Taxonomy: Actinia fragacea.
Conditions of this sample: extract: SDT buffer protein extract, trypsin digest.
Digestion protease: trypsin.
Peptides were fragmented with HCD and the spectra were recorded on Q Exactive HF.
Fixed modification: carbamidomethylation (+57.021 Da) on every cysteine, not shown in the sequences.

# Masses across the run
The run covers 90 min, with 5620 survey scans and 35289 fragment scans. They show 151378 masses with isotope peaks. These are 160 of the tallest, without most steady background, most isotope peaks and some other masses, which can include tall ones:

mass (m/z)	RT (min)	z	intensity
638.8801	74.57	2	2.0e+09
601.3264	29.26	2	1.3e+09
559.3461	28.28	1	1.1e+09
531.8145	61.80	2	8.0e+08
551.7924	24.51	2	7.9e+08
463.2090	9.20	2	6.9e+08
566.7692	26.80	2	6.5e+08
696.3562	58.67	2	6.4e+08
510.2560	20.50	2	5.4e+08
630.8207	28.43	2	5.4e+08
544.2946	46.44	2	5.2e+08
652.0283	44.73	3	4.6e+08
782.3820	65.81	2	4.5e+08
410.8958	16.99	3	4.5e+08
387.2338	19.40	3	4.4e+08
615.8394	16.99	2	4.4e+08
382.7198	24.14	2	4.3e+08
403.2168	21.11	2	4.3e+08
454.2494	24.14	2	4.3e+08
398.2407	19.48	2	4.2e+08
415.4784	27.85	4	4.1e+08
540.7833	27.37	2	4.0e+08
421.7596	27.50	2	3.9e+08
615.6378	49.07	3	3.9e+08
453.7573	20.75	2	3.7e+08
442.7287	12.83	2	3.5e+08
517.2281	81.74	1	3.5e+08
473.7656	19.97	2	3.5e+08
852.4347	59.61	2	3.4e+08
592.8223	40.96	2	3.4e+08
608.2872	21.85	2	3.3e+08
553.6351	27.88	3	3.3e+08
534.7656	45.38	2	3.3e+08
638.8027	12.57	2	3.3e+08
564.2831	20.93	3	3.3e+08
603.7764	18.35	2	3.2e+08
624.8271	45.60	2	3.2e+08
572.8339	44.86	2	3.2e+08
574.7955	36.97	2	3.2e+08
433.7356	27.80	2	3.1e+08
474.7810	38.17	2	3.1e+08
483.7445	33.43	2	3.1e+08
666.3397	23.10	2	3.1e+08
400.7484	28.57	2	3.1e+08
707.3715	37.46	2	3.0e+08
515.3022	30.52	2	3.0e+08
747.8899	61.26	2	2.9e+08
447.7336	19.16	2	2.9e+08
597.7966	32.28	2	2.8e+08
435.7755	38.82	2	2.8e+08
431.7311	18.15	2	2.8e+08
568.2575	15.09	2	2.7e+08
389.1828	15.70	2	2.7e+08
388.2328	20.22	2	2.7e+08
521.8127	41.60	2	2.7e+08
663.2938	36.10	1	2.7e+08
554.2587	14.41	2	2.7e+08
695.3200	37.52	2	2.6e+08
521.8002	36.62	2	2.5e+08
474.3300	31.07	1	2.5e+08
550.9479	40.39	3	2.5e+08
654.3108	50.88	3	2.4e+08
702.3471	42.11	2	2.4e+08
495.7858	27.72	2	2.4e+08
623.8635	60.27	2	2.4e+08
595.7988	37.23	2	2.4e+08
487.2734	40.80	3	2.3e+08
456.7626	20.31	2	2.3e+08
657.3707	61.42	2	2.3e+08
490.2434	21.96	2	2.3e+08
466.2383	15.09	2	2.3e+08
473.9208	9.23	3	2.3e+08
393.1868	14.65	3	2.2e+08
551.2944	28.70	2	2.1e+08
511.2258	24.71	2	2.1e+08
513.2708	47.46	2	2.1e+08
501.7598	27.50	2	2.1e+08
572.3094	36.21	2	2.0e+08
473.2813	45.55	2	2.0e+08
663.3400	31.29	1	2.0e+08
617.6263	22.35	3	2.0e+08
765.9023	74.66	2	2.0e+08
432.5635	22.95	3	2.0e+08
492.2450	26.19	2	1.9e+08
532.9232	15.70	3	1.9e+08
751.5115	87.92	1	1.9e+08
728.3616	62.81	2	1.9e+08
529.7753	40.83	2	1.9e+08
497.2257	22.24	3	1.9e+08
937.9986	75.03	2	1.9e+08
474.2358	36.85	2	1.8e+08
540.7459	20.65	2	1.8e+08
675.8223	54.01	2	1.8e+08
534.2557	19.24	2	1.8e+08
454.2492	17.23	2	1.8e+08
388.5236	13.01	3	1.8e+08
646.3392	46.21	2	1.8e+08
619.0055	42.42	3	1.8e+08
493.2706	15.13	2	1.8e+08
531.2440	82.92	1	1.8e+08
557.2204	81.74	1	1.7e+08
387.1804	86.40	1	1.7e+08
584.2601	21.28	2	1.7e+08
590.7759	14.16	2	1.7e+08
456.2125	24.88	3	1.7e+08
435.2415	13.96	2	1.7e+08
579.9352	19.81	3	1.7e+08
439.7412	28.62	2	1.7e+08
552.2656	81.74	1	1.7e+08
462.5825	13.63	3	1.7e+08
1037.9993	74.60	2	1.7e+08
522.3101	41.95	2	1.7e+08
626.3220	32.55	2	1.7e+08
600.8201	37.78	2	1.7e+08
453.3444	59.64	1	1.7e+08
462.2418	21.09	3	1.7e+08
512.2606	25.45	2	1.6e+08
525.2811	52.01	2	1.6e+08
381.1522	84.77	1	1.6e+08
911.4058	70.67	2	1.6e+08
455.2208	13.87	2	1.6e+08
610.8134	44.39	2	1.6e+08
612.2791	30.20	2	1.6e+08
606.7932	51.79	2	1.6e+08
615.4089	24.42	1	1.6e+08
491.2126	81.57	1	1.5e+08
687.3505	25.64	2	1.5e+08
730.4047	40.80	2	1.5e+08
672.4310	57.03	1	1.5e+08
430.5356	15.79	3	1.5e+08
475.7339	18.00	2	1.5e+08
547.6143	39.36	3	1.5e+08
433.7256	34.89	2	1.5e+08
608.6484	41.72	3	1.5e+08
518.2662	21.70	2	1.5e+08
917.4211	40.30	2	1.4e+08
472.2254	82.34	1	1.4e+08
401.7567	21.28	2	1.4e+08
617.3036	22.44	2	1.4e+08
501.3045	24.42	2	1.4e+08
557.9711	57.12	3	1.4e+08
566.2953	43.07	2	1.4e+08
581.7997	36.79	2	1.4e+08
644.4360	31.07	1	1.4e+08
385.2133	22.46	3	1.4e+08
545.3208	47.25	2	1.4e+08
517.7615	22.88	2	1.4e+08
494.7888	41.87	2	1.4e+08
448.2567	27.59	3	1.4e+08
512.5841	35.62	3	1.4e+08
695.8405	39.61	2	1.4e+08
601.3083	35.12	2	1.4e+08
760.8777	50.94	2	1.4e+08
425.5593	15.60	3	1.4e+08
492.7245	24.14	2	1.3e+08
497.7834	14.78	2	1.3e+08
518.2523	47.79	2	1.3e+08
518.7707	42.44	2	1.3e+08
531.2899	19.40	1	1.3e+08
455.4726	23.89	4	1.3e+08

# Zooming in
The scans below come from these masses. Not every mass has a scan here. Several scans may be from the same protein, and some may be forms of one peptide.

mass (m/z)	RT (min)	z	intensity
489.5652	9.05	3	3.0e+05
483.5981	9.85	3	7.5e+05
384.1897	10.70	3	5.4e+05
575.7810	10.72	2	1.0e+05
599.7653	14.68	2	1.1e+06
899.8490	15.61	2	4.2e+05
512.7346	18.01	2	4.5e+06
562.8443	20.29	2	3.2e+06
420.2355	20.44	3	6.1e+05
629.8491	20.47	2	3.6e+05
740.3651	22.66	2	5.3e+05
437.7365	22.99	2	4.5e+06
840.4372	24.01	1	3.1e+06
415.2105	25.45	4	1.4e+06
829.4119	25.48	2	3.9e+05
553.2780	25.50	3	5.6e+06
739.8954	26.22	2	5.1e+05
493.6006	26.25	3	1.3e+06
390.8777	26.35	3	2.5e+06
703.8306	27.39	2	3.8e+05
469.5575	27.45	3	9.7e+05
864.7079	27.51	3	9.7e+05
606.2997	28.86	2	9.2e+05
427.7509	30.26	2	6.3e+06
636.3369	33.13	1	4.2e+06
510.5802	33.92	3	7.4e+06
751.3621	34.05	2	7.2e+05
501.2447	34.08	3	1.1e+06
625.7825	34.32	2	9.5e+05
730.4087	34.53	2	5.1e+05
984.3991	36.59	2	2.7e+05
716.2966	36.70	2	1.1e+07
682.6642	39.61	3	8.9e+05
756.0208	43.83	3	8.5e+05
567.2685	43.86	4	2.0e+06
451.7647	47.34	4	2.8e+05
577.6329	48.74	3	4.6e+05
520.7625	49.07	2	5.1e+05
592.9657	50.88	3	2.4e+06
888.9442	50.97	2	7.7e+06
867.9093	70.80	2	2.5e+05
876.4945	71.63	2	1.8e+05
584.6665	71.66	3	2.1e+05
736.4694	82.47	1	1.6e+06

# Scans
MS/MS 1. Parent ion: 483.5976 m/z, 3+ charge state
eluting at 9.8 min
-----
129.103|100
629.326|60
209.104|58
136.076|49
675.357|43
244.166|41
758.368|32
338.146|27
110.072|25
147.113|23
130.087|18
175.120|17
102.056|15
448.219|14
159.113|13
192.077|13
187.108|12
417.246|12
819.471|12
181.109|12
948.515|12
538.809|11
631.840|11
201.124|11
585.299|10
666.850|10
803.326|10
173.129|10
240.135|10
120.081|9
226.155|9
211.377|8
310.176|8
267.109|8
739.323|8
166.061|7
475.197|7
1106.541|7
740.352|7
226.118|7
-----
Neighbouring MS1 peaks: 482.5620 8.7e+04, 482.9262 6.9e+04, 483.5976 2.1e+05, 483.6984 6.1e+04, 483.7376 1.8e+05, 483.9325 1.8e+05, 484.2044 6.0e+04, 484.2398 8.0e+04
Matched peaks: 147.113 y1 | 244.166 y2 | 819.471 y7 | 948.515 y8 | 538.809 y9++ | 631.840 y11++ | 675.357 y12++ | 187.108 b2 | 129.103 y1-H2O | 130.087 y1-NH3 | 226.155 y2-H2O | 666.850 y12-NH3++ | 226.118 b3-H2O | 159.113 a2 | 448.219 FTQA internal | 102.056 immonium E | 120.081 immonium F
Match: VSGEKEFTQAKPK
Match confidence: 99%

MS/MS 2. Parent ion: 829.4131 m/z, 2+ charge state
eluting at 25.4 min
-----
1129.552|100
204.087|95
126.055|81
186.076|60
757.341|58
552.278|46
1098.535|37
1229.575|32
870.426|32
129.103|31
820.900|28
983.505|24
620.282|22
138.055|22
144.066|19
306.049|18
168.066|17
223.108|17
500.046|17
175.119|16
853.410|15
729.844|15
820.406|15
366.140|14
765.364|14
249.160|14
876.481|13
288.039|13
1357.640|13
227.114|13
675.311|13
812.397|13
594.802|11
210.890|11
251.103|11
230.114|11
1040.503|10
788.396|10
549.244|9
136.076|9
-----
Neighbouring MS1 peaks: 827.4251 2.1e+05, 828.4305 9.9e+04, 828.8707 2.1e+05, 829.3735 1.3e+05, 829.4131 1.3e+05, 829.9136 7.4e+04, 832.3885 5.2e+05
Matched peaks: 175.119 y1 | 549.244 y4 | 620.282 y5 | 757.341 y6 | 870.426 y7 | 983.505 y8 | 1098.535 y9 | 1229.575 y10 | 1357.640 y11 | 729.844 y12++ | 765.364 y13++ | 675.311 b6 | 788.396 b7 | 820.406 p-H2O++ | 820.900 p-NH3++
Match: KATQMDIIHAENMR
Match confidence: 99%

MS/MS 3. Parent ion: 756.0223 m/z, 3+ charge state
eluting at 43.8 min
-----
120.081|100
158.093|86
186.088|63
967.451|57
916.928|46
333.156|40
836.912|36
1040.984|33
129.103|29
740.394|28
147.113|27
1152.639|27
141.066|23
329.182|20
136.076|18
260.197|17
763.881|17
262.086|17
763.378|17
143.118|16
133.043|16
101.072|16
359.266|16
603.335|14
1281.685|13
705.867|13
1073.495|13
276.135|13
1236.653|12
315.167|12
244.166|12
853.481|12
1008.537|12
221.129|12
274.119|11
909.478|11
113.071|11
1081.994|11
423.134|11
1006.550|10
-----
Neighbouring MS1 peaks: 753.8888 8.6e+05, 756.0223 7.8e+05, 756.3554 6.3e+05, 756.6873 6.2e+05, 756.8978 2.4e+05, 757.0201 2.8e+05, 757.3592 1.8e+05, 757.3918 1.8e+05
Matched peaks: 147.113 y1 | 260.197 y2 | 359.266 y3 | 603.335 y5 | 740.394 y6 | 853.481 y7 | 1152.639 y11 | 1281.685 y12 | 705.867 y13++ | 763.378 y14++ | 836.912 y15++ | 916.928 y16++ | 967.451 y17++ | 1040.984 y18++ | 186.088 b2 | 333.156 b3 | 129.103 y1-H2O | 158.093 a2 | 262.086 TC internal | 423.134 CFD internal | 120.081 immonium F | 133.043 immonium C(cam) | 763.881 y14++ isotope
Match: NAFTCFDEEGGGKIHEDVLK
Match confidence: 99%

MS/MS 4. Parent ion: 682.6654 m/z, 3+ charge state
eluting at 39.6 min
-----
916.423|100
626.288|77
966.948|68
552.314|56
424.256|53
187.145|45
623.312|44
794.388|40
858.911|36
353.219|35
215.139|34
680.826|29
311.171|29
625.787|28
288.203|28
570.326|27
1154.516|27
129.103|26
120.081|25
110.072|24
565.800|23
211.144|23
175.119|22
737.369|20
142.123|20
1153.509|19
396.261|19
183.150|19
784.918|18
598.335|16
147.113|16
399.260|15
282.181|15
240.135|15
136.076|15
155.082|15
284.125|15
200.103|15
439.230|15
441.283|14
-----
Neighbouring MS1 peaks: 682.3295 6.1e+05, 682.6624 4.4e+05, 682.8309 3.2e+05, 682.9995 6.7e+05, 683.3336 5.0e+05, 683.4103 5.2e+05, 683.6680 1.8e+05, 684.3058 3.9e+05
Matched peaks: 175.119 y1 | 288.203 y2 | 565.800 y10++ | 623.312 y11++ | 680.826 y12++ | 737.369 y13++ | 794.388 y14++ | 858.911 y15++ | 916.423 y16++ | 966.948 y17++ | 215.139 b2 | 598.335 y5-H2O | 187.145 a2 | 200.103 AQ internal
Match: LTDENIDDRAESAAQEIR
Match confidence: 99%

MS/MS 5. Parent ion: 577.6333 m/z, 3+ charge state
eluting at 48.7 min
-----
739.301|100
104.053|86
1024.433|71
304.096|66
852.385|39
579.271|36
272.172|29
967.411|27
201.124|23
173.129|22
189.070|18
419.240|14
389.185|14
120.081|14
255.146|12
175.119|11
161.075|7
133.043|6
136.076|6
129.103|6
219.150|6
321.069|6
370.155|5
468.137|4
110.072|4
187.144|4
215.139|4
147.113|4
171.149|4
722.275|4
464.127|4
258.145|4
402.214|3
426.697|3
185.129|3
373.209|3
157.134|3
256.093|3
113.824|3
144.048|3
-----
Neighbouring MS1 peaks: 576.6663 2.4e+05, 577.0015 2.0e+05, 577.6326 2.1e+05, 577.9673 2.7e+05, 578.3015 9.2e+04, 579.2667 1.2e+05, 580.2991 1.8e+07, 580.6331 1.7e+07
Matched peaks: 147.113 y1 | 373.209 y3 | 201.124 b2 | 129.103 y1-H2O | 258.145 y2-H2O | 173.129 a2 | 110.072 immonium H | 120.081 immonium F | 133.043 immonium C(cam)
Match: TVFVTLLCDHTAPEK
Match confidence: 60%

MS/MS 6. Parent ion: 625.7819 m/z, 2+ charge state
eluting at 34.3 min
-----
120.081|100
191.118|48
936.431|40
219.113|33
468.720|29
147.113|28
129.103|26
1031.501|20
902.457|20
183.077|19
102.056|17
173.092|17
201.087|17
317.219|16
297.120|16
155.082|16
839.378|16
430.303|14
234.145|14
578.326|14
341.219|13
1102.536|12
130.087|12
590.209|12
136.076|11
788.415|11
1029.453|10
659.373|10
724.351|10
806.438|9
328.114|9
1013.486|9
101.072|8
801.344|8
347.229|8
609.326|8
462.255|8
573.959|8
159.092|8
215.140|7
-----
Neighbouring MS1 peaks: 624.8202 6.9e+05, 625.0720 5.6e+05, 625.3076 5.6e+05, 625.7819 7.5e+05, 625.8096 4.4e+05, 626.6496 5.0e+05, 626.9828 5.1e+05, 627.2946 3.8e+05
Matched peaks: 147.113 y1 | 234.145 y2 | 347.229 y3 | 462.255 y4 | 609.326 y5 | 724.351 y6 | 839.378 y7 | 936.431 y8 | 468.720 y8++ | 201.087 b2 | 129.103 y1-H2O | 130.087 y1-NH3 | 183.077 b2-H2O | 297.120 b3-H2O | 102.056 a1 | 173.092 a2 | 328.114 PDD internal | 590.209 PDDFD internal | 120.081 immonium F
Match: EANPDDFDLSK
Match confidence: 99%

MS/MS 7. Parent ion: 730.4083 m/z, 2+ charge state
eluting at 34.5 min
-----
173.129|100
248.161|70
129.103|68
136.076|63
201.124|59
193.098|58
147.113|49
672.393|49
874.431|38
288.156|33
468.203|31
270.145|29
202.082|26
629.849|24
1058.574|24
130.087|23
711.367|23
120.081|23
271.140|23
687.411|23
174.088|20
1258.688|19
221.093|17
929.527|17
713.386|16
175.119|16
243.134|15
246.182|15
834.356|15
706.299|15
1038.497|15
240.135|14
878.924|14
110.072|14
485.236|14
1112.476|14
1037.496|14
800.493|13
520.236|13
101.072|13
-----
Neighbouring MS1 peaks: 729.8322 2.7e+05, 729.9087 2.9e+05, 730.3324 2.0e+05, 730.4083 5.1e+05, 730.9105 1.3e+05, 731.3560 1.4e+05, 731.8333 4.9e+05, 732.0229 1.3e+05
Matched peaks: 147.113 y1 | 248.161 y2 | 672.393 y6 | 800.493 y7 | 929.527 y8 | 1058.574 y9 | 1258.688 y11 | 629.849 y11++ | 201.124 b2 | 288.156 b3 | 129.103 y1-H2O | 130.087 y1-NH3 | 270.145 b3-H2O | 173.129 a2 | 243.134 LE internal
Match: SLSLEEKPVLDTK as its M+1 isotope
Match confidence: 99%

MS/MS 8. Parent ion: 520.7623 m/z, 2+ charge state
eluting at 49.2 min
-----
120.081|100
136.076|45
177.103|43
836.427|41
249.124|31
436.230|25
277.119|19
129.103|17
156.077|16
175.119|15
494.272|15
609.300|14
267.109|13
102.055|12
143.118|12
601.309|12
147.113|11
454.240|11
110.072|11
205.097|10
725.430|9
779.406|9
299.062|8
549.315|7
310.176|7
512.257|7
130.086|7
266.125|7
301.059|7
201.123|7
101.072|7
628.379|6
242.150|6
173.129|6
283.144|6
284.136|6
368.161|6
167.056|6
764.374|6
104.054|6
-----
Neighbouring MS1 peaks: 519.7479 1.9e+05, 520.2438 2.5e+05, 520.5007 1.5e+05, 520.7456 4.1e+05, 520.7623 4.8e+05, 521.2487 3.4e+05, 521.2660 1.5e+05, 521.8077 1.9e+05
Matched peaks: 175.119 y1 | 494.272 y4 | 609.300 y5 | 779.406 y7 | 836.427 y8 | 205.097 b2 | 177.103 a2 | 120.081 immonium F
Match: GFGGLDTAFR
Match confidence: 99%

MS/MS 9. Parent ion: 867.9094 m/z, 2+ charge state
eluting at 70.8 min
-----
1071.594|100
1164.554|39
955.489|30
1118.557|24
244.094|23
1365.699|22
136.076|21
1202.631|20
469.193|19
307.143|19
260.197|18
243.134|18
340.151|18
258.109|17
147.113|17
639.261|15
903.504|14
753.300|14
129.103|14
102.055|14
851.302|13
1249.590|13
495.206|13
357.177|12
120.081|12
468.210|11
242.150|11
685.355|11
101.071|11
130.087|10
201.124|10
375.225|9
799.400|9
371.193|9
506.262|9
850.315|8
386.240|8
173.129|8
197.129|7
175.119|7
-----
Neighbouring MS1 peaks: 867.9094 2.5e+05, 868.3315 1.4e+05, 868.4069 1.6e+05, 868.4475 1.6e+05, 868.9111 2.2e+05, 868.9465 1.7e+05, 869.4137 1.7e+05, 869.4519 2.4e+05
Matched peaks: 147.113 y1 | 260.197 y2 | 375.225 y3 | 685.355 y5 | 799.400 y6 | 955.489 y8 | 1118.557 y9 | 1249.590 y10 | 244.094 b2 | 357.177 b3 | 129.103 y1-H2O | 130.087 y1-NH3 | 340.151 b3-NH3 | 468.210 b4-H2O | 469.193 b4-NH3 | 101.071 a1 | 102.055 immonium E | 120.081 immonium F | 136.076 immonium Y
Match: QDLEMYGVNYFDIK
Match confidence: 99%

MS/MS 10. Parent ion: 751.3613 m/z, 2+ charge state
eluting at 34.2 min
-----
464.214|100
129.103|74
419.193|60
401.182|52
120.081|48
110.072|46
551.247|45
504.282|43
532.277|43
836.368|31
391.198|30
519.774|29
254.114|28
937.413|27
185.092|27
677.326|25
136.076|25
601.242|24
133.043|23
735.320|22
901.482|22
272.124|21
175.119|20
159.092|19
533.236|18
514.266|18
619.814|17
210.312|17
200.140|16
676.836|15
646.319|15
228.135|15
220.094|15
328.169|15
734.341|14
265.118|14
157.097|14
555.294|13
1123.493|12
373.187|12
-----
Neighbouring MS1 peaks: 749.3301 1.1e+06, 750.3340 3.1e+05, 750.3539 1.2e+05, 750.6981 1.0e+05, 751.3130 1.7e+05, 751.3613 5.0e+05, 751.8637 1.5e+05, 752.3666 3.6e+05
Matched peaks: 601.242 y5 | 200.140 b2 | 901.482 b8 | 519.774 b9++ | 555.294 b10++ | 619.814 b11++ | 676.836 b12++ | 110.072 immonium H
Match: KATQMDIIHAENM
Match confidence: 99%

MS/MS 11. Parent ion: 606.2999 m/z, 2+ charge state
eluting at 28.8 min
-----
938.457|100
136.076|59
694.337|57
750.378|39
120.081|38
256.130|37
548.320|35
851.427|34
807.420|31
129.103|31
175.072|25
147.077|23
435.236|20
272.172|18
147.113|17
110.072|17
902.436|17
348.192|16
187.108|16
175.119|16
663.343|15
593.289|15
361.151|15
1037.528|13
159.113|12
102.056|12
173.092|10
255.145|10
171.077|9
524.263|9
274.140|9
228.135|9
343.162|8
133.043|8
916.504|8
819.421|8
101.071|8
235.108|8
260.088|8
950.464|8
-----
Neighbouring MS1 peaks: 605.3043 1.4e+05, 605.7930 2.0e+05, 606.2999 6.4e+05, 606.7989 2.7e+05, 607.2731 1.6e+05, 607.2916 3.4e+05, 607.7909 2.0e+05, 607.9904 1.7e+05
Matched peaks: 175.119 y1 | 272.172 y2 | 435.236 y3 | 548.320 y4 | 663.343 y5 | 750.378 y6 | 851.427 y7 | 938.457 y8 | 1037.528 y9 | 175.072 b2 | 274.140 b3 | 255.145 y2-NH3 | 256.130 b3-H2O | 343.162 b4-H2O | 147.077 a2 | 159.113 SV-CO internal | 187.108 SV internal | 136.076 immonium Y
Match: SSVSTSDIYPR
Match confidence: 99%

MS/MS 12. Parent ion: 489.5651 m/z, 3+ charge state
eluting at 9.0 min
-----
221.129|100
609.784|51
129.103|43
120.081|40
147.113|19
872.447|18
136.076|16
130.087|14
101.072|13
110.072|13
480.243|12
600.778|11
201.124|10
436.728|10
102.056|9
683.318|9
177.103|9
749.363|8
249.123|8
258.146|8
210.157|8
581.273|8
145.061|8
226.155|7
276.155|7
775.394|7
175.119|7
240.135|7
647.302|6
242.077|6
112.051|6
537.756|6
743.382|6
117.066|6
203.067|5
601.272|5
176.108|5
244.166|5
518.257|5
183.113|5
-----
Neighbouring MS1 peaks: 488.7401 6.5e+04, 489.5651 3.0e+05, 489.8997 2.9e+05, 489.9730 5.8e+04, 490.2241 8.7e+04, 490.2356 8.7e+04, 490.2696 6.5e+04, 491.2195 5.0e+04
Matched peaks: 147.113 y1 | 276.155 y2 | 518.257 y4 | 647.302 y5 | 775.394 y6 | 872.447 y7 | 436.728 y7++ | 480.243 y8++ | 537.756 y9++ | 581.273 y10++ | 609.784 y11++ | 683.318 y12++ | 249.123 b2 | 129.103 y1-H2O | 130.087 y1-NH3 | 258.146 y2-H2O | 600.778 y11-H2O++ | 601.272 y11-NH3++ | 221.129 a2 | 117.066 GS-CO internal | 145.061 GS internal | 203.067 SD internal | 226.155 PK internal | 101.072 immonium Q | 102.056 immonium E | 120.081 immonium F
Match: TFGSDSPKENQEK
Match confidence: 99%

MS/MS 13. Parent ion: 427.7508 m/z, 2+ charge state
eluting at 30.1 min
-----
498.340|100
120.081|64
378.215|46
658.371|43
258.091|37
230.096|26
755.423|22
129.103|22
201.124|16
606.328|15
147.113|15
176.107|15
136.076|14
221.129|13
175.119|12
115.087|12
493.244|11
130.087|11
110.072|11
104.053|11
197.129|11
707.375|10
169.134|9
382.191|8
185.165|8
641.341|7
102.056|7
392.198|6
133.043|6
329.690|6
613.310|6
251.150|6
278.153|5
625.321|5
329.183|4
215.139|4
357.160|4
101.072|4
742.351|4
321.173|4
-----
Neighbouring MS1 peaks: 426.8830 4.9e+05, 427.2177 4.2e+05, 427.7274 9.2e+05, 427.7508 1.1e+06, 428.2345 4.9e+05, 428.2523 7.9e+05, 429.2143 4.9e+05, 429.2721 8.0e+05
Matched peaks: 175.119 y1 | 498.340 y4 | 658.371 y5 | 329.690 y5++ | 755.423 y6 | 378.215 y6++ | 197.129 b2 | 357.160 b3 | 641.341 y5-NH3 | 321.173 y5-NH3++ | 169.134 a2 | 230.096 PC-CO internal | 258.091 PC internal | 133.043 immonium C(cam)
Match: VPCPLLR
Match confidence: 90%

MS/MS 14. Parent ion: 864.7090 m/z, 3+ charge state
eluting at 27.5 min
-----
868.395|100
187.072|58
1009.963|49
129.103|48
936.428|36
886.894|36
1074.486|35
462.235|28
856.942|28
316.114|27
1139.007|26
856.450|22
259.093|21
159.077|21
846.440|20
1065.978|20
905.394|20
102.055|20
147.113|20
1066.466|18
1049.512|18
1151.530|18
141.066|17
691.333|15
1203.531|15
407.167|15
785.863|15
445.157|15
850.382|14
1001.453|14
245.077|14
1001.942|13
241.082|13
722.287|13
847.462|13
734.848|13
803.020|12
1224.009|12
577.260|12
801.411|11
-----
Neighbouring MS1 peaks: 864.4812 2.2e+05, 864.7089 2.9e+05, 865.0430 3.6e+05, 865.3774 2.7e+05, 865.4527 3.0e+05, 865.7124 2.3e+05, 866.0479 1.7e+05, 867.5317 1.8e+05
Matched peaks: 147.113 y1 | 462.235 y3 | 577.260 y4 | 868.395 y7 | 785.863 y13++ | 886.894 y15++ | 936.428 y16++ | 1009.963 y17++ | 1074.486 y18++ | 1139.007 y19++ | 1203.531 y20++ | 187.072 b2 | 316.114 b3 | 445.157 b4 | 129.103 y1-H2O | 850.382 y7-H2O | 1001.453 y17-NH3++ | 1065.978 y18-NH3++ | 159.077 a2 | 241.082 EE-H2O internal | 245.077 DE internal | 259.093 EE internal | 407.167 PGHD internal | 722.287 PGHDWE internal | 102.055 immonium E
Match: ADEEEFVSDRDDTSKPGHDWEK
Match confidence: 99%

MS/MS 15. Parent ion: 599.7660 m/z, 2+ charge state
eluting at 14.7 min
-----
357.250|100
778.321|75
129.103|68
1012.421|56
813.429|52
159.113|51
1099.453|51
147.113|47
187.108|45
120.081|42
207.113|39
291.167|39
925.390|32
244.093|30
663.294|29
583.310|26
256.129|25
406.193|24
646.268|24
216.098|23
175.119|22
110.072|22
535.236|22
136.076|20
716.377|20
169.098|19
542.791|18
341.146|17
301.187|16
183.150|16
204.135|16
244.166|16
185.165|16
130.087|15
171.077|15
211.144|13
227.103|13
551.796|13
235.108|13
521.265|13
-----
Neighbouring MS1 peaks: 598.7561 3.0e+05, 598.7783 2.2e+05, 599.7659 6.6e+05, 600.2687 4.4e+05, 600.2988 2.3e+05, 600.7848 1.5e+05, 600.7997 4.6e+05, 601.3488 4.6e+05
Matched peaks: 147.113 y1 | 204.135 y2 | 291.167 y3 | 406.193 y4 | 535.236 y5 | 663.294 y6 | 778.321 y7 | 925.390 y8 | 1012.421 y9 | 1099.453 y10 | 187.108 b2 | 129.103 y1-H2O | 130.087 y1-NH3 | 646.268 y6-NH3 | 169.098 b2-H2O | 256.129 b3-H2O | 159.113 a2 | 207.113 SF-CO internal | 216.098 DQ-CO internal | 235.108 SF internal | 244.093 DQ internal | 120.081 immonium F
Match: VSSFDQEDSGK
Match confidence: 99%

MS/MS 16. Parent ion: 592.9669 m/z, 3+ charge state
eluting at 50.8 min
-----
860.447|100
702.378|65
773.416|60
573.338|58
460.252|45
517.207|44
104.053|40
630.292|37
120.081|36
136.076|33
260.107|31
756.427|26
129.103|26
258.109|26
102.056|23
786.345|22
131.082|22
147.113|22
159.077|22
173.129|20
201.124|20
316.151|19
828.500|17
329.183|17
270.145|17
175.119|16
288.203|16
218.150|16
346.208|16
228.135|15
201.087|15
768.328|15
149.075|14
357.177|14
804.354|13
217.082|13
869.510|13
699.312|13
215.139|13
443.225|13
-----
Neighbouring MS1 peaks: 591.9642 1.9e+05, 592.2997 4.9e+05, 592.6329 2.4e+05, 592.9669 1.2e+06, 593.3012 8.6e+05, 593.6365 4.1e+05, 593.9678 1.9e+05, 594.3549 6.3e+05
Matched peaks: 147.113 y1 | 218.150 y2 | 346.208 y3 | 460.252 y4 | 573.338 y5 | 702.378 y6 | 773.416 y7 | 860.447 y8 | 260.107 b2 | 517.207 b4 | 630.292 b5 | 804.354 b7 | 129.103 y1-H2O | 201.124 y2-NH3 | 329.183 y3-NH3 | 443.225 y4-NH3 | 699.312 b6-H2O | 786.345 b7-H2O | 131.082 SA-CO internal | 159.077 SA internal | 201.087 AE internal | 228.135 LN internal | 258.109 QE internal | 357.177 ELN internal | 102.056 immonium E | 104.053 immonium M
Match: MQEQLSSLSAELNQAK
Match confidence: 99%

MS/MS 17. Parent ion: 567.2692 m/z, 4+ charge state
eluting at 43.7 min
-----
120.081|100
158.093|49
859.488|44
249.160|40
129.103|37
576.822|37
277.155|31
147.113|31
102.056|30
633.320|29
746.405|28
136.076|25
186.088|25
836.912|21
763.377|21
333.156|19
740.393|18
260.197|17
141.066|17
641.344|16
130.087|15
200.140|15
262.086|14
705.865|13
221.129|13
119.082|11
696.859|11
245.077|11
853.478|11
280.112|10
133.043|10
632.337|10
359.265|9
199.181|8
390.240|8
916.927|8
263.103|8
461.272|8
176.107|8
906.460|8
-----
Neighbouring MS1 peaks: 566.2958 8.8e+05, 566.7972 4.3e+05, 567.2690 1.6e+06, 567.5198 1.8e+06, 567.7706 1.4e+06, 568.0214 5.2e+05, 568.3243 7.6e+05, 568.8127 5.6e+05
Same neutral mass as scan 3, in a different charge state and at about the same time. The peaks in common include scan 3's y2, y3, y6, y7, y13++, y14++, y15++ and y16++.
Matched peaks: 147.113 y1 | 260.197 y2 | 359.265 y3 | 740.393 y6 | 853.478 y7 | 576.822 y11++ | 641.344 y12++ | 705.865 y13++ | 763.377 y14++ | 836.912 y15++ | 916.927 y16++ | 186.088 b2 | 333.156 b3 | 129.103 y1-H2O | 130.087 y1-NH3 | 632.337 y12-H2O++ | 696.859 y13-H2O++ | 158.093 a2 | 245.077 DE internal | 262.086 TC internal | 263.103 FD internal | 102.056 immonium E | 120.081 immonium F | 133.043 immonium C(cam)
Match: NAFTCFDEEGGGKIHEDVLK
Match confidence: 99%

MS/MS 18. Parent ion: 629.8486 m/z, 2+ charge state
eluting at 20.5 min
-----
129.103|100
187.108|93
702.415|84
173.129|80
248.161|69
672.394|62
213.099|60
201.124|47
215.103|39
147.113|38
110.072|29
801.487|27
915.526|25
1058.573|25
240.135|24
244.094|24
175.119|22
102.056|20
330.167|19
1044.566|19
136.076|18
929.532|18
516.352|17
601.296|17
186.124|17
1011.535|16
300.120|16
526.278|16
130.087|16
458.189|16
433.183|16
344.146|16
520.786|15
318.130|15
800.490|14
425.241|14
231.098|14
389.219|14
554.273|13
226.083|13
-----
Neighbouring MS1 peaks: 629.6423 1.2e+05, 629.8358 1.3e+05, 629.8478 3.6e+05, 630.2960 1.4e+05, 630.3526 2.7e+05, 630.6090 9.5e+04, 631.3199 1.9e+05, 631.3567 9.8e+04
Matched peaks: 147.113 y1 | 248.161 y2 | 672.394 y6 | 800.490 y7 | 929.532 y8 | 1058.573 y9 | 201.124 b2 | 330.167 b3 | 1011.535 b9 | 129.103 y1-H2O | 130.087 y1-NH3 | 520.786 y9-H2O++ | 173.129 a2 | 425.241 PVLD internal | 102.056 immonium E
Match: SLEEKPVLDTK
Match confidence: 99%

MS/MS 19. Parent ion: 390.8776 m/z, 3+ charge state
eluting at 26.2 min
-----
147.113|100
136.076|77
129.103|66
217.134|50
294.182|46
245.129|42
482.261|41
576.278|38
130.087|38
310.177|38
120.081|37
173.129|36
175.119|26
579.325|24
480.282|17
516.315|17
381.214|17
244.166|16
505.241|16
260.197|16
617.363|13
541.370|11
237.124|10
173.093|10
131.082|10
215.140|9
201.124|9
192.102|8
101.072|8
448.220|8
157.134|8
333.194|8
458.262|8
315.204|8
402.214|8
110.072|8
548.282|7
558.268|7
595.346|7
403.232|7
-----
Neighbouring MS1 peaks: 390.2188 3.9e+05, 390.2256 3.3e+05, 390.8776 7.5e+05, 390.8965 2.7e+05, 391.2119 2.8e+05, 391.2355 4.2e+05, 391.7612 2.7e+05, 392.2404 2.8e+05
Matched peaks: none
Match: not identified

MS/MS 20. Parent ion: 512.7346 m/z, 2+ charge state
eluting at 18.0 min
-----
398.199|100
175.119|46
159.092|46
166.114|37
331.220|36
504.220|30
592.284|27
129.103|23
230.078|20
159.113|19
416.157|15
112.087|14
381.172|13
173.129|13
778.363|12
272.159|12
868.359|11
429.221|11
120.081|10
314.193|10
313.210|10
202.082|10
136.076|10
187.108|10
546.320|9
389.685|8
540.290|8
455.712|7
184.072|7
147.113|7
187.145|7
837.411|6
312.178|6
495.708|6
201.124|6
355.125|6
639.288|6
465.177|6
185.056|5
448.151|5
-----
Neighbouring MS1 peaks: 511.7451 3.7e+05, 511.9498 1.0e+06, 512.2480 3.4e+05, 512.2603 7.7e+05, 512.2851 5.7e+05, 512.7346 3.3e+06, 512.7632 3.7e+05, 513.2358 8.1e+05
Matched peaks: 175.119 y1 | 331.220 y2 | 398.199 y5++ | 455.712 y6++ | 230.078 b2 | 416.157 b3 | 313.210 y2-H2O | 314.193 y2-NH3 | 429.221 y3-NH3 | 592.284 y4-NH3 | 778.363 y5-NH3 | 389.685 y5-NH3++ | 202.082 a2 | 504.220 p-NH3++ | 465.177 DWY internal | 112.087 immonium R-NH3 | 136.076 immonium Y | 159.092 immonium W
Match: NDWYDRR
Match confidence: 99%

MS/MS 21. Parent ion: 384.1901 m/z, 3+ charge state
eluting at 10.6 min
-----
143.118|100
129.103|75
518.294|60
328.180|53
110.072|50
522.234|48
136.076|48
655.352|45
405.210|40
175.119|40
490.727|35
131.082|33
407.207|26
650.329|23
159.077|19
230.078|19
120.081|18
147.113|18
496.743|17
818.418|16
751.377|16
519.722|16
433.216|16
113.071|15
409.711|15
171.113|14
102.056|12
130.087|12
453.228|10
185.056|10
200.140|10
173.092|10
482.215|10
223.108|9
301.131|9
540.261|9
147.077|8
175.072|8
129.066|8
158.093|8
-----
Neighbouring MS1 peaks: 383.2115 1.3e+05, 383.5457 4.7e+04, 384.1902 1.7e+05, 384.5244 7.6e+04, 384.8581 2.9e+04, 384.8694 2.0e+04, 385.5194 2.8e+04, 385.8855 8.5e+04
Matched peaks: 175.119 y1 | 405.210 y3 | 518.294 y4 | 655.352 y5 | 328.180 y5++ | 818.418 y6 | 409.711 y6++ | 453.228 y7++ | 496.743 y8++ | 540.261 y9++ | 159.077 b2 | 158.093 y1-NH3 | 131.082 a2 | 147.077 SS-CO internal | 175.072 SS internal | 301.131 YH internal | 102.056 immonium E | 110.072 immonium H | 136.076 immonium Y
Match: ASSSYHITER
Match confidence: 99%

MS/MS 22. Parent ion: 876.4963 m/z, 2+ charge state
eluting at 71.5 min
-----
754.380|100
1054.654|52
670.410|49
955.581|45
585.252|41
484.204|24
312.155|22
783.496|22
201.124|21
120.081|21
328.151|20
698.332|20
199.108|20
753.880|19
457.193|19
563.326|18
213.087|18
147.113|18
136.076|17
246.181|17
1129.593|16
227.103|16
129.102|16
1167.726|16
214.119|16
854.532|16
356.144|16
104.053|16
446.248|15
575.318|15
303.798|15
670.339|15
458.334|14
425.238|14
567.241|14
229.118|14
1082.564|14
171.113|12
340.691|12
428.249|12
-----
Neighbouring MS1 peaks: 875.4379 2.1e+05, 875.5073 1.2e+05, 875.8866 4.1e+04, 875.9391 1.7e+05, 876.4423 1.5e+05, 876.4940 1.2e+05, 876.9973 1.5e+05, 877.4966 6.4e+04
Matched peaks: 147.113 y1 | 246.181 y2 | 458.334 y4 | 670.410 y6 | 783.496 y7 | 854.532 y8 | 955.581 y9 | 1054.654 y10 | 1167.726 y11 | 199.108 b2 | 328.151 b3 | 457.193 b4 | 585.252 b5 | 698.332 b6 | 1082.564 b10 | 129.102 y1-H2O | 567.241 b5-H2O | 171.113 a2 | 670.339 a6 | 201.124 VT internal | 213.087 PD internal | 227.103 PE internal | 312.155 PDV internal | 356.144 PEE internal | 425.238 LPDV internal | 484.204 PEEQ internal
Match: TPEEQIVTALPDVLVK
Match confidence: 99%

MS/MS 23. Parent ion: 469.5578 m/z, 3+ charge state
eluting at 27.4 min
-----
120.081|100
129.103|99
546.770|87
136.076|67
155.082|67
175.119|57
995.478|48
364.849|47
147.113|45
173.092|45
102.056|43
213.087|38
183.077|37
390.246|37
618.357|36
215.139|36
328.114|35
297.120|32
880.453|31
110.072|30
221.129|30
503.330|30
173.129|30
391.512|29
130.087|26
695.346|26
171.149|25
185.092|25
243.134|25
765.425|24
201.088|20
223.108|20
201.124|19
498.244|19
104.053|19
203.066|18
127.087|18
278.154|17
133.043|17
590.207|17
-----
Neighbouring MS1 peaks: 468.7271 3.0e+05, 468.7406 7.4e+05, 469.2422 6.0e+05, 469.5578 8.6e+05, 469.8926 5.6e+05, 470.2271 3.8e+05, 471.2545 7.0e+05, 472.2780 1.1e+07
Compared with scan 6, the neutral mass is about 156.10 Da heavier. The peaks in common include scan 6's b2. Moved by the same mass: scan 6's y2 to 390.246 (y3 here), y3 to 503.330 (y4 here), y4 to 618.357 (y5 here), y5 to 765.425 (y6 here), y6 to 880.453 (y7 here).
Matched peaks: 175.119 y1 | 390.246 y3 | 503.330 y4 | 618.357 y5 | 765.425 y6 | 880.453 y7 | 995.478 y8 | 498.244 y8++ | 546.770 y9++ | 364.849 y9+++ | 201.088 b2 | 183.077 b2-H2O | 297.120 b3-H2O | 102.056 a1 | 173.092 a2 | 173.129 LS-CO internal | 185.092 PD-CO internal | 201.124 LS internal | 213.087 PD internal | 328.114 PDD internal | 590.207 PDDFD internal | 120.081 immonium F
Match: EANPDDFDLSKR
Match confidence: 99%

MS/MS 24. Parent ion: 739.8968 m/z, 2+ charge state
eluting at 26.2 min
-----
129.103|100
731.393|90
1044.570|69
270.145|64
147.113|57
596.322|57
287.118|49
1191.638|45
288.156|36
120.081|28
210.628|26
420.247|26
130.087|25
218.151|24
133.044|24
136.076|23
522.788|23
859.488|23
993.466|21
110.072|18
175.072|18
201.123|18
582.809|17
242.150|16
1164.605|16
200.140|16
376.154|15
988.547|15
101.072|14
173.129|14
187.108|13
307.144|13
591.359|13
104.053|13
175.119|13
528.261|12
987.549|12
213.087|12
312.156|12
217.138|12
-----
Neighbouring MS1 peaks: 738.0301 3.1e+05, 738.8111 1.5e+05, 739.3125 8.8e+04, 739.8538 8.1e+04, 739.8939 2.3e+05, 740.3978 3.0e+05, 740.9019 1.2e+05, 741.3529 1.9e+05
Matched peaks: 147.113 y1 | 218.151 y2 | 420.247 y4 | 731.393 y7 | 859.488 y8 | 987.549 y10 | 1044.570 y11 | 522.788 y11++ | 1191.638 y12 | 596.322 y12++ | 175.072 b2 | 288.156 b3 | 129.103 y1-H2O | 130.087 y1-NH3 | 200.140 y2-H2O | 201.123 y2-NH3 | 270.145 b3-H2O | 312.156 PVD internal | 120.081 immonium F | 988.547 y10 isotope
Match: SSIFGGAKPVDTTAK
Match confidence: 99%

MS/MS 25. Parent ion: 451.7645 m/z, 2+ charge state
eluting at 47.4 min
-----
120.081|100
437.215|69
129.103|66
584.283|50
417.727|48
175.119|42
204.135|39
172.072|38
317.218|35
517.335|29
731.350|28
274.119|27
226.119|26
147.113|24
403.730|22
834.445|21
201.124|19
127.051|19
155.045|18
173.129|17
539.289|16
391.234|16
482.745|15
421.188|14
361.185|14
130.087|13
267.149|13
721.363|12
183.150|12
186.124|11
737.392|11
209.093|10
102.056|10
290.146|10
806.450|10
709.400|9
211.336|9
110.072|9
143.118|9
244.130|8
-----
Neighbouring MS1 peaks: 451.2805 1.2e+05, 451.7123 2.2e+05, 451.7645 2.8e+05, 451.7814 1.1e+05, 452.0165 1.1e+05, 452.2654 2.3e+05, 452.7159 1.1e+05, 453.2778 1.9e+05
Matched peaks: none
Match: no reliable match

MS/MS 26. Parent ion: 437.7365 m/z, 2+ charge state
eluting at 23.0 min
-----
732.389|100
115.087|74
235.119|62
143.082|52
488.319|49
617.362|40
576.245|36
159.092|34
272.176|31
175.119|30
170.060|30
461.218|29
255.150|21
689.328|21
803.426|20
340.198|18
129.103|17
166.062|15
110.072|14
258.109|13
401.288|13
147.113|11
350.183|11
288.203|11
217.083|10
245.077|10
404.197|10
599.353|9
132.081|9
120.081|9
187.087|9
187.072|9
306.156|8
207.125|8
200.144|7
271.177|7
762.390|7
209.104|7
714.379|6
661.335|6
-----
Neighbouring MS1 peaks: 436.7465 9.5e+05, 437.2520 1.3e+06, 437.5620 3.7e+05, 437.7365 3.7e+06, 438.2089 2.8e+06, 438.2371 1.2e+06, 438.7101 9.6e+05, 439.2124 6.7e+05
Matched peaks: 175.119 y1 | 288.203 y2 | 401.288 y3 | 488.319 y4 | 617.362 y5 | 732.389 y6 | 803.426 y7 | 143.082 b2 | 258.109 b3 | 271.177 y2-NH3 | 599.353 y5-H2O | 714.379 y6-H2O | 115.087 a2 | 187.072 AD internal | 217.083 ES internal | 245.077 DE internal
Match: AADESLLR
Match confidence: 99%

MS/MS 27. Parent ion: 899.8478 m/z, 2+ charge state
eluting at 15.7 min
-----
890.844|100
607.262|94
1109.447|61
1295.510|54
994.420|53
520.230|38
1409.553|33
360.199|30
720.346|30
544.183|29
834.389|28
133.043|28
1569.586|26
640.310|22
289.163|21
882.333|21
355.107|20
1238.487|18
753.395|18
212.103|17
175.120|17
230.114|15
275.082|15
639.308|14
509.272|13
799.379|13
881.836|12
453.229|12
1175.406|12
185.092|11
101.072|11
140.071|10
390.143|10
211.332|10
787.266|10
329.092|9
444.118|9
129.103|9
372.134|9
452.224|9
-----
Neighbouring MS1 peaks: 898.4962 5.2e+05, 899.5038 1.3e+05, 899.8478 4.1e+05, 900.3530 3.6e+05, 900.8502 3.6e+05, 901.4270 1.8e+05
Matched peaks: 175.120 y1 | 289.163 y2 | 360.199 y3 | 520.230 y4 | 607.262 y5 | 720.346 y6 | 834.389 y7 | 994.420 y8 | 1109.447 y9 | 1238.487 y10 | 1295.510 y11 | 1409.553 y12 | 1569.586 y13 | 230.114 b2 | 390.143 b3 | 212.103 b2-H2O | 372.134 b3-H2O | 544.183 b5-NH3 | 787.266 b7-H2O | 1175.406 b10-NH3 | 101.072 a1 | 890.844 p-H2O++ | 275.082 CN internal | 133.043 immonium C(cam)
Match: QTCNGEDCNLSCANR
Match confidence: 99%

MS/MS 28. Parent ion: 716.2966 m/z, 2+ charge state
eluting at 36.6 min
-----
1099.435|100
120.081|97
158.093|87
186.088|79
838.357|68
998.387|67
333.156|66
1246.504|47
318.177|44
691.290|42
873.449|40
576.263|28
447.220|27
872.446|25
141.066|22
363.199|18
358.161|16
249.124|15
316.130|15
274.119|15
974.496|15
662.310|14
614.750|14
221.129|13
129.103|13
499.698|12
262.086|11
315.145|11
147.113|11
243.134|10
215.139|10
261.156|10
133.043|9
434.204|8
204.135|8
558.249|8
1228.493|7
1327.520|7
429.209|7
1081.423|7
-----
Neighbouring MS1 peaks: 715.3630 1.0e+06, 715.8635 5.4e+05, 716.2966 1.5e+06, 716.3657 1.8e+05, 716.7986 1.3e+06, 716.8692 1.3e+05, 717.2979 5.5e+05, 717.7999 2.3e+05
Relative to scan 3, this peptide measures about 834.47 Da lighter. The peaks in common include scan 3's b2, b3 and y1. Shifted by that mass, divided by the ion's charge: that scan's y11 to 318.177 (y4 here), y12 to 447.220 (y5 here), y16++ to 499.698 (y9++ here).
Matched peaks: 147.113 y1 | 204.135 y2 | 261.156 y3 | 318.177 y4 | 447.220 y5 | 576.263 y6 | 691.290 y7 | 838.357 y8 | 998.387 y9 | 499.698 y9++ | 1099.435 y10 | 1246.504 y11 | 186.088 b2 | 333.156 b3 | 434.204 b4 | 129.103 y1-H2O | 429.209 y5-H2O | 558.249 y6-H2O | 1081.423 y10-H2O | 1228.493 y11-H2O | 614.750 y11-H2O++ | 315.145 b3-H2O | 316.130 b3-NH3 | 158.093 a2 | 221.129 FT-CO internal | 249.124 FT internal | 262.086 TC internal | 120.081 immonium F | 133.043 immonium C(cam)
Match: NAFTCFDEEGGGK
Match confidence: 99%

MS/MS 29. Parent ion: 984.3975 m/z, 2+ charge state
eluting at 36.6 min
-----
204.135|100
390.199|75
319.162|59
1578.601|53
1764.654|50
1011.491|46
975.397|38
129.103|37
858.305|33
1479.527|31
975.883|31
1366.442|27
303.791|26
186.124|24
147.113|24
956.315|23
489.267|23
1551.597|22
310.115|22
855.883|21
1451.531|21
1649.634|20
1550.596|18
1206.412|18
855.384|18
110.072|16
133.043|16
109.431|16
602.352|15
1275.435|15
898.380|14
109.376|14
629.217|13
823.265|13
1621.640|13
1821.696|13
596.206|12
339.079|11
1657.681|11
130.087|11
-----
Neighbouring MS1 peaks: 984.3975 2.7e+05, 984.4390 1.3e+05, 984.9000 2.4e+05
Matched peaks: 1011.491 y9 | 1657.681 y16 | 310.115 b3 | 596.206 b7 | 956.315 b10 | 975.397 p-NH3++ | 110.072 immonium H
Match: DGHGGGDMNDPYAGAEFTR as its M+1 isotope
Match confidence: 55%
Other candidates: HM(+15.99)SESTTQGEEDSDVDGK (confidence 15%)
Different peptides fit this precursor.

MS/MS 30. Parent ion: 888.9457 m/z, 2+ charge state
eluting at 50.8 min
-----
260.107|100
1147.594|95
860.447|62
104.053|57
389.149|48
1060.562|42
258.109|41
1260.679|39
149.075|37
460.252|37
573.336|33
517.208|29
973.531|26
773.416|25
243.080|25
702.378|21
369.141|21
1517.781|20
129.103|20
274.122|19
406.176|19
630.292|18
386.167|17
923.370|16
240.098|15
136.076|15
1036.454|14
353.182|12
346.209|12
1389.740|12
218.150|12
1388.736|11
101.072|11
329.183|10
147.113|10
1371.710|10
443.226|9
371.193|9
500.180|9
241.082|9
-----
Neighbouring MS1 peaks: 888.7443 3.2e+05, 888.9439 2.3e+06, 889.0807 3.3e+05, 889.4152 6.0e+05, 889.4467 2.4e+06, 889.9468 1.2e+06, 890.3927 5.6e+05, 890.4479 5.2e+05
The same neutral mass as scan 16, at another charge and at about the same time. Recurring here: that scan's y1, y2, y3, y4, y5, y6, y7 and y8.
Matched peaks: 147.113 y1 | 218.150 y2 | 346.209 y3 | 460.252 y4 | 573.336 y5 | 702.378 y6 | 773.416 y7 | 860.447 y8 | 973.531 y9 | 1060.562 y10 | 1147.594 y11 | 1260.679 y12 | 1388.736 y13 | 1517.781 y14 | 260.107 b2 | 389.149 b3 | 517.208 b4 | 630.292 b5 | 129.103 y1-H2O | 329.183 y3-NH3 | 443.226 y4-NH3 | 1371.710 y13-NH3 | 243.080 b2-NH3 | 500.180 b4-NH3 | 240.098 QE-H2O internal | 258.109 QE internal | 353.182 EQL-H2O internal | 371.193 EQL internal | 386.167 QEQ internal | 101.072 immonium Q | 104.053 immonium M | 1389.740 y13 isotope
Match: MQEQLSSLSAELNQAK
Match confidence: 99%

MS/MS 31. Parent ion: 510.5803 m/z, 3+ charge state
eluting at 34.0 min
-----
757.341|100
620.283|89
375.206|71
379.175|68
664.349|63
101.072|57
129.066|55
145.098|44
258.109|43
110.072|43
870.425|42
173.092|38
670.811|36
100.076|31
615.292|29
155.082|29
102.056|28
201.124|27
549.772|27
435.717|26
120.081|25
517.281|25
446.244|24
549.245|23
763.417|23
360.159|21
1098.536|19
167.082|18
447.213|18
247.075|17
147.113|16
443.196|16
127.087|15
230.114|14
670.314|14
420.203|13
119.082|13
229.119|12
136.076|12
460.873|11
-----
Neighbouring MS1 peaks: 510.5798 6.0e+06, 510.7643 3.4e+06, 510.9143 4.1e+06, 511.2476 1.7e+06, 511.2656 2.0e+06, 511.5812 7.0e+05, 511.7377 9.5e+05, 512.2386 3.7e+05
Compared with scan 2, this peptide measures about 128.09 Da lighter. The peaks in common include scan 2's y4, y5, y6, y7 and y9.
Matched peaks: 420.203 y3 | 549.245 y4 | 620.283 y5 | 757.341 y6 | 379.175 y6++ | 870.425 y7 | 435.717 y7++ | 1098.536 y9 | 549.772 y9++ | 615.292 y10++ | 173.092 b2 | 670.314 y11-H2O++ | 670.811 y11-NH3++ | 155.082 b2-H2O | 447.213 b8-NH3++ | 145.098 a2 | 201.124 DI-CO internal | 229.119 DI internal | 230.114 TQ internal | 247.075 MD internal | 360.159 MDI internal | 101.072 immonium Q | 102.056 immonium E | 110.072 immonium H
Match: ATQMDIIHAENMR
Match confidence: 99%

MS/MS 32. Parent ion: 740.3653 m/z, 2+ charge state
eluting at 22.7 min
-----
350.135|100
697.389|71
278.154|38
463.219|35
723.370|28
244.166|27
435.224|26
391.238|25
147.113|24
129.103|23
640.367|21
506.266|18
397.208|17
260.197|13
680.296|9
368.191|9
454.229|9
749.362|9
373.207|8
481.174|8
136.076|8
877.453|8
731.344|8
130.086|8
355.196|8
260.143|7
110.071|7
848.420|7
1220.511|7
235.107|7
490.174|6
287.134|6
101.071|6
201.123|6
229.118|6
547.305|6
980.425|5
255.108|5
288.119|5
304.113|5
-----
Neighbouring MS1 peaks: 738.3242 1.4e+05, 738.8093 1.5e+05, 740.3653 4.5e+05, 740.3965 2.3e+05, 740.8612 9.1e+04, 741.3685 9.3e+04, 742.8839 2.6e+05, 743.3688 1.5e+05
Matched peaks: 147.113 y1 | 260.197 y2 | 547.305 y5 | 749.362 y7 | 877.453 y8 | 304.113 b3 | 490.174 b5 | 731.344 b7 | 1220.511 b12 | 129.103 y1-H2O | 130.086 y1-NH3
Match: SDTADIKSDTADLK
Match confidence: 30%
Other candidates: SDTADLKSDTADLK (confidence 30%); SDTADLKSDTADIK (confidence 30%)
Leucine and isoleucine cannot be told apart here.

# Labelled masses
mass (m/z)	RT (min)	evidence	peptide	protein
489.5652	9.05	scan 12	TFGSDSPKENQEK	Supervillin-like isoform X1 (A0A6P8H731)
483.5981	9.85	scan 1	VSGEKEFTQAKPK	Supervillin-like isoform X1 (A0A6P8H731)
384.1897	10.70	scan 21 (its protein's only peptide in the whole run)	ASSSYHITER	Syntaxin-8-like isoform X1 (A0A6P8J6R0) (rests on one peptide)
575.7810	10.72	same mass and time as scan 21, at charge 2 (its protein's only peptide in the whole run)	ASSSYHITER	Syntaxin-8-like isoform X1 (A0A6P8J6R0) (rests on one peptide)
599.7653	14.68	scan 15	VSSFDQEDSGK	Supervillin-like isoform X1 (A0A6P8H731)
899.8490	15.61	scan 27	QTCNGEDCNLSCANR	Keratin-associated protein 10-1-like (A0A6P8H111) (or a close relative)
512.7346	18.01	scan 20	NDWYDRR	Clathrin light chain (A0A6P8HQW3)
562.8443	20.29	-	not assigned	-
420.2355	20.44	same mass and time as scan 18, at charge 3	SLEEKPVLDTK	Supervillin-like isoform X1 (A0A6P8H731)
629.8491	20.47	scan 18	SLEEKPVLDTK	Supervillin-like isoform X1 (A0A6P8H731)
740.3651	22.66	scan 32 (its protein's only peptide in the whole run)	SDTADIKSDTADLK (I or L uncertain)	Uncharacterized protein LOC116292774 isoform X1 (A0A6P8HJG9) (rests on one peptide)
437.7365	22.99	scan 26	AADESLLR	Radixin-like (A0A6P8IQI0)
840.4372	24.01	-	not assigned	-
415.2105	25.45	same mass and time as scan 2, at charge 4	KATQMDIIHAENMR	Radixin-like (A0A6P8IQI0)
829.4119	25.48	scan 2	KATQMDIIHAENMR	Radixin-like (A0A6P8IQI0)
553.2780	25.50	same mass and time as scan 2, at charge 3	KATQMDIIHAENMR	Radixin-like (A0A6P8IQI0)
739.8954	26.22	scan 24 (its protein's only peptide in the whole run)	SSIFGGAKPVDTTAK	Eukaryotic translation initiation factor 4B-like isoform X1 (A0A6P8I5I8) (rests on one peptide)
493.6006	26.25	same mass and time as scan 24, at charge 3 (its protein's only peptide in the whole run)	SSIFGGAKPVDTTAK	Eukaryotic translation initiation factor 4B-like isoform X1 (A0A6P8I5I8) (rests on one peptide)
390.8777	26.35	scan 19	not assigned	-
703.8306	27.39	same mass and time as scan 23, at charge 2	EANPDDFDLSKR	Protein MIX23 (A0A6P8HCC2)
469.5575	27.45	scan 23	EANPDDFDLSKR	Protein MIX23 (A0A6P8HCC2)
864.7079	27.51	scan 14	ADEEEFVSDRDDTSKPGHDWEK	Clathrin light chain (A0A6P8HQW3)
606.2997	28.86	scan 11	SSVSTSDIYPR	UPF0577 protein KIAA1324-like (A0A6P8JA27)
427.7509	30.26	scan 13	VPCPLLR	Keratin-associated protein 10-1-like (A0A6P8H111) (or a close relative)
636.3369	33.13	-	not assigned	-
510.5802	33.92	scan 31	ATQMDIIHAENMR	Radixin-like (A0A6P8IQI0)
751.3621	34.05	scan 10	KATQMDIIHAENM	Radixin-like (A0A6P8IQI0)
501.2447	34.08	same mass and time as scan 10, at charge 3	KATQMDIIHAENM	Radixin-like (A0A6P8IQI0)
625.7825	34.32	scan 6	EANPDDFDLSK	Protein MIX23 (A0A6P8HCC2)
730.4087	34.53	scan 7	SLSLEEKPVLDTK as its M+1 isotope	Supervillin-like isoform X1 (A0A6P8H731)
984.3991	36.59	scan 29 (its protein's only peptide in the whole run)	DGHGGGDMNDPYAGAEFTR as its M+1 isotope (uncertain)	Eukaryotic translation initiation factor 4B-like isoform X1 (A0A6P8I5I8), if the peptide is right (rests on one peptide)
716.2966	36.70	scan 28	NAFTCFDEEGGGK	Myosin regulatory light chain 12B-like (A0A6P8HJB2)
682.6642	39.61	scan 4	LTDENIDDRAESAAQEIR	Supervillin-like isoform X1 (A0A6P8H731)
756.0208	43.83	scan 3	NAFTCFDEEGGGKIHEDVLK	Myosin regulatory light chain 12B-like (A0A6P8HJB2)
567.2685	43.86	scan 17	NAFTCFDEEGGGKIHEDVLK	Myosin regulatory light chain 12B-like (A0A6P8HJB2)
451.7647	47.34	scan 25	not assigned	-
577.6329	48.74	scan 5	TVFVTLLCDHTAPEK (uncertain)	UPF0577 protein KIAA1324-like (A0A6P8JA27), if the peptide is right
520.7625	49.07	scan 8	GFGGLDTAFR	Peptidase M20 domain-containing protein 2 (A0A6P8IJB9)
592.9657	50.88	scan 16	MQEQLSSLSAELNQAK	Radixin-like (A0A6P8IQI0)
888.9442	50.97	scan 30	MQEQLSSLSAELNQAK	Radixin-like (A0A6P8IQI0)
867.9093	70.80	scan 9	QDLEMYGVNYFDIK	Radixin-like (A0A6P8IQI0)
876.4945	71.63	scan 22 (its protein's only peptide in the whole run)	TPEEQIVTALPDVLVK	protein-serine/threonine phosphatase (A0A6P8HB30) (rests on one peptide)
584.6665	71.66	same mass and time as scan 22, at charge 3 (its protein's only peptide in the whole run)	TPEEQIVTALPDVLVK	protein-serine/threonine phosphatase (A0A6P8HB30) (rests on one peptide)
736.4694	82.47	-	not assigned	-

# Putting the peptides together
- Scans 1, 4, 7, 12, 15 and 18: 6 peptides of Supervillin-like isoform X1 (LOC116289420, A0A6P8H731, Actinia tenebrosa). These scans cover residues 191-208, 217-229, 307-330 and 353-365 of its 1286 residues.
- Scans 2, 9, 10, 16, 26, 30 and 31: 6 peptides of Radixin-like (LOC116303168, A0A6P8IQI0, Actinia tenebrosa). These scans cover residues 192-205, 478-485, 500-515 and 519-532 of its 559 residues.
- Scans 3, 17 and 28: 2 peptides of Myosin regulatory light chain 12B-like (LOC116293213, A0A6P8HJB2, Actinia tenebrosa). These scans cover residues 209-228 of its 276 residues.
- Scans 6 and 23: 2 peptides of Protein MIX23 (LOC116289922, A0A6P8HCC2, Actinia tenebrosa). These scans cover residues 94-105 of its 146 residues.
- Scans 13 and 27: 2 peptides of Keratin-associated protein 10-1-like (LOC116286649, A0A6P8H111, Actinia tenebrosa). These scans cover residues 66-72 and 233-247 of its 432 residues.
- Scans 14 and 20: 2 peptides of Clathrin light chain (LOC116291956, A0A6P8HQW3, Actinia tenebrosa). These scans cover residues 125-131 and 144-165 of its 201 residues.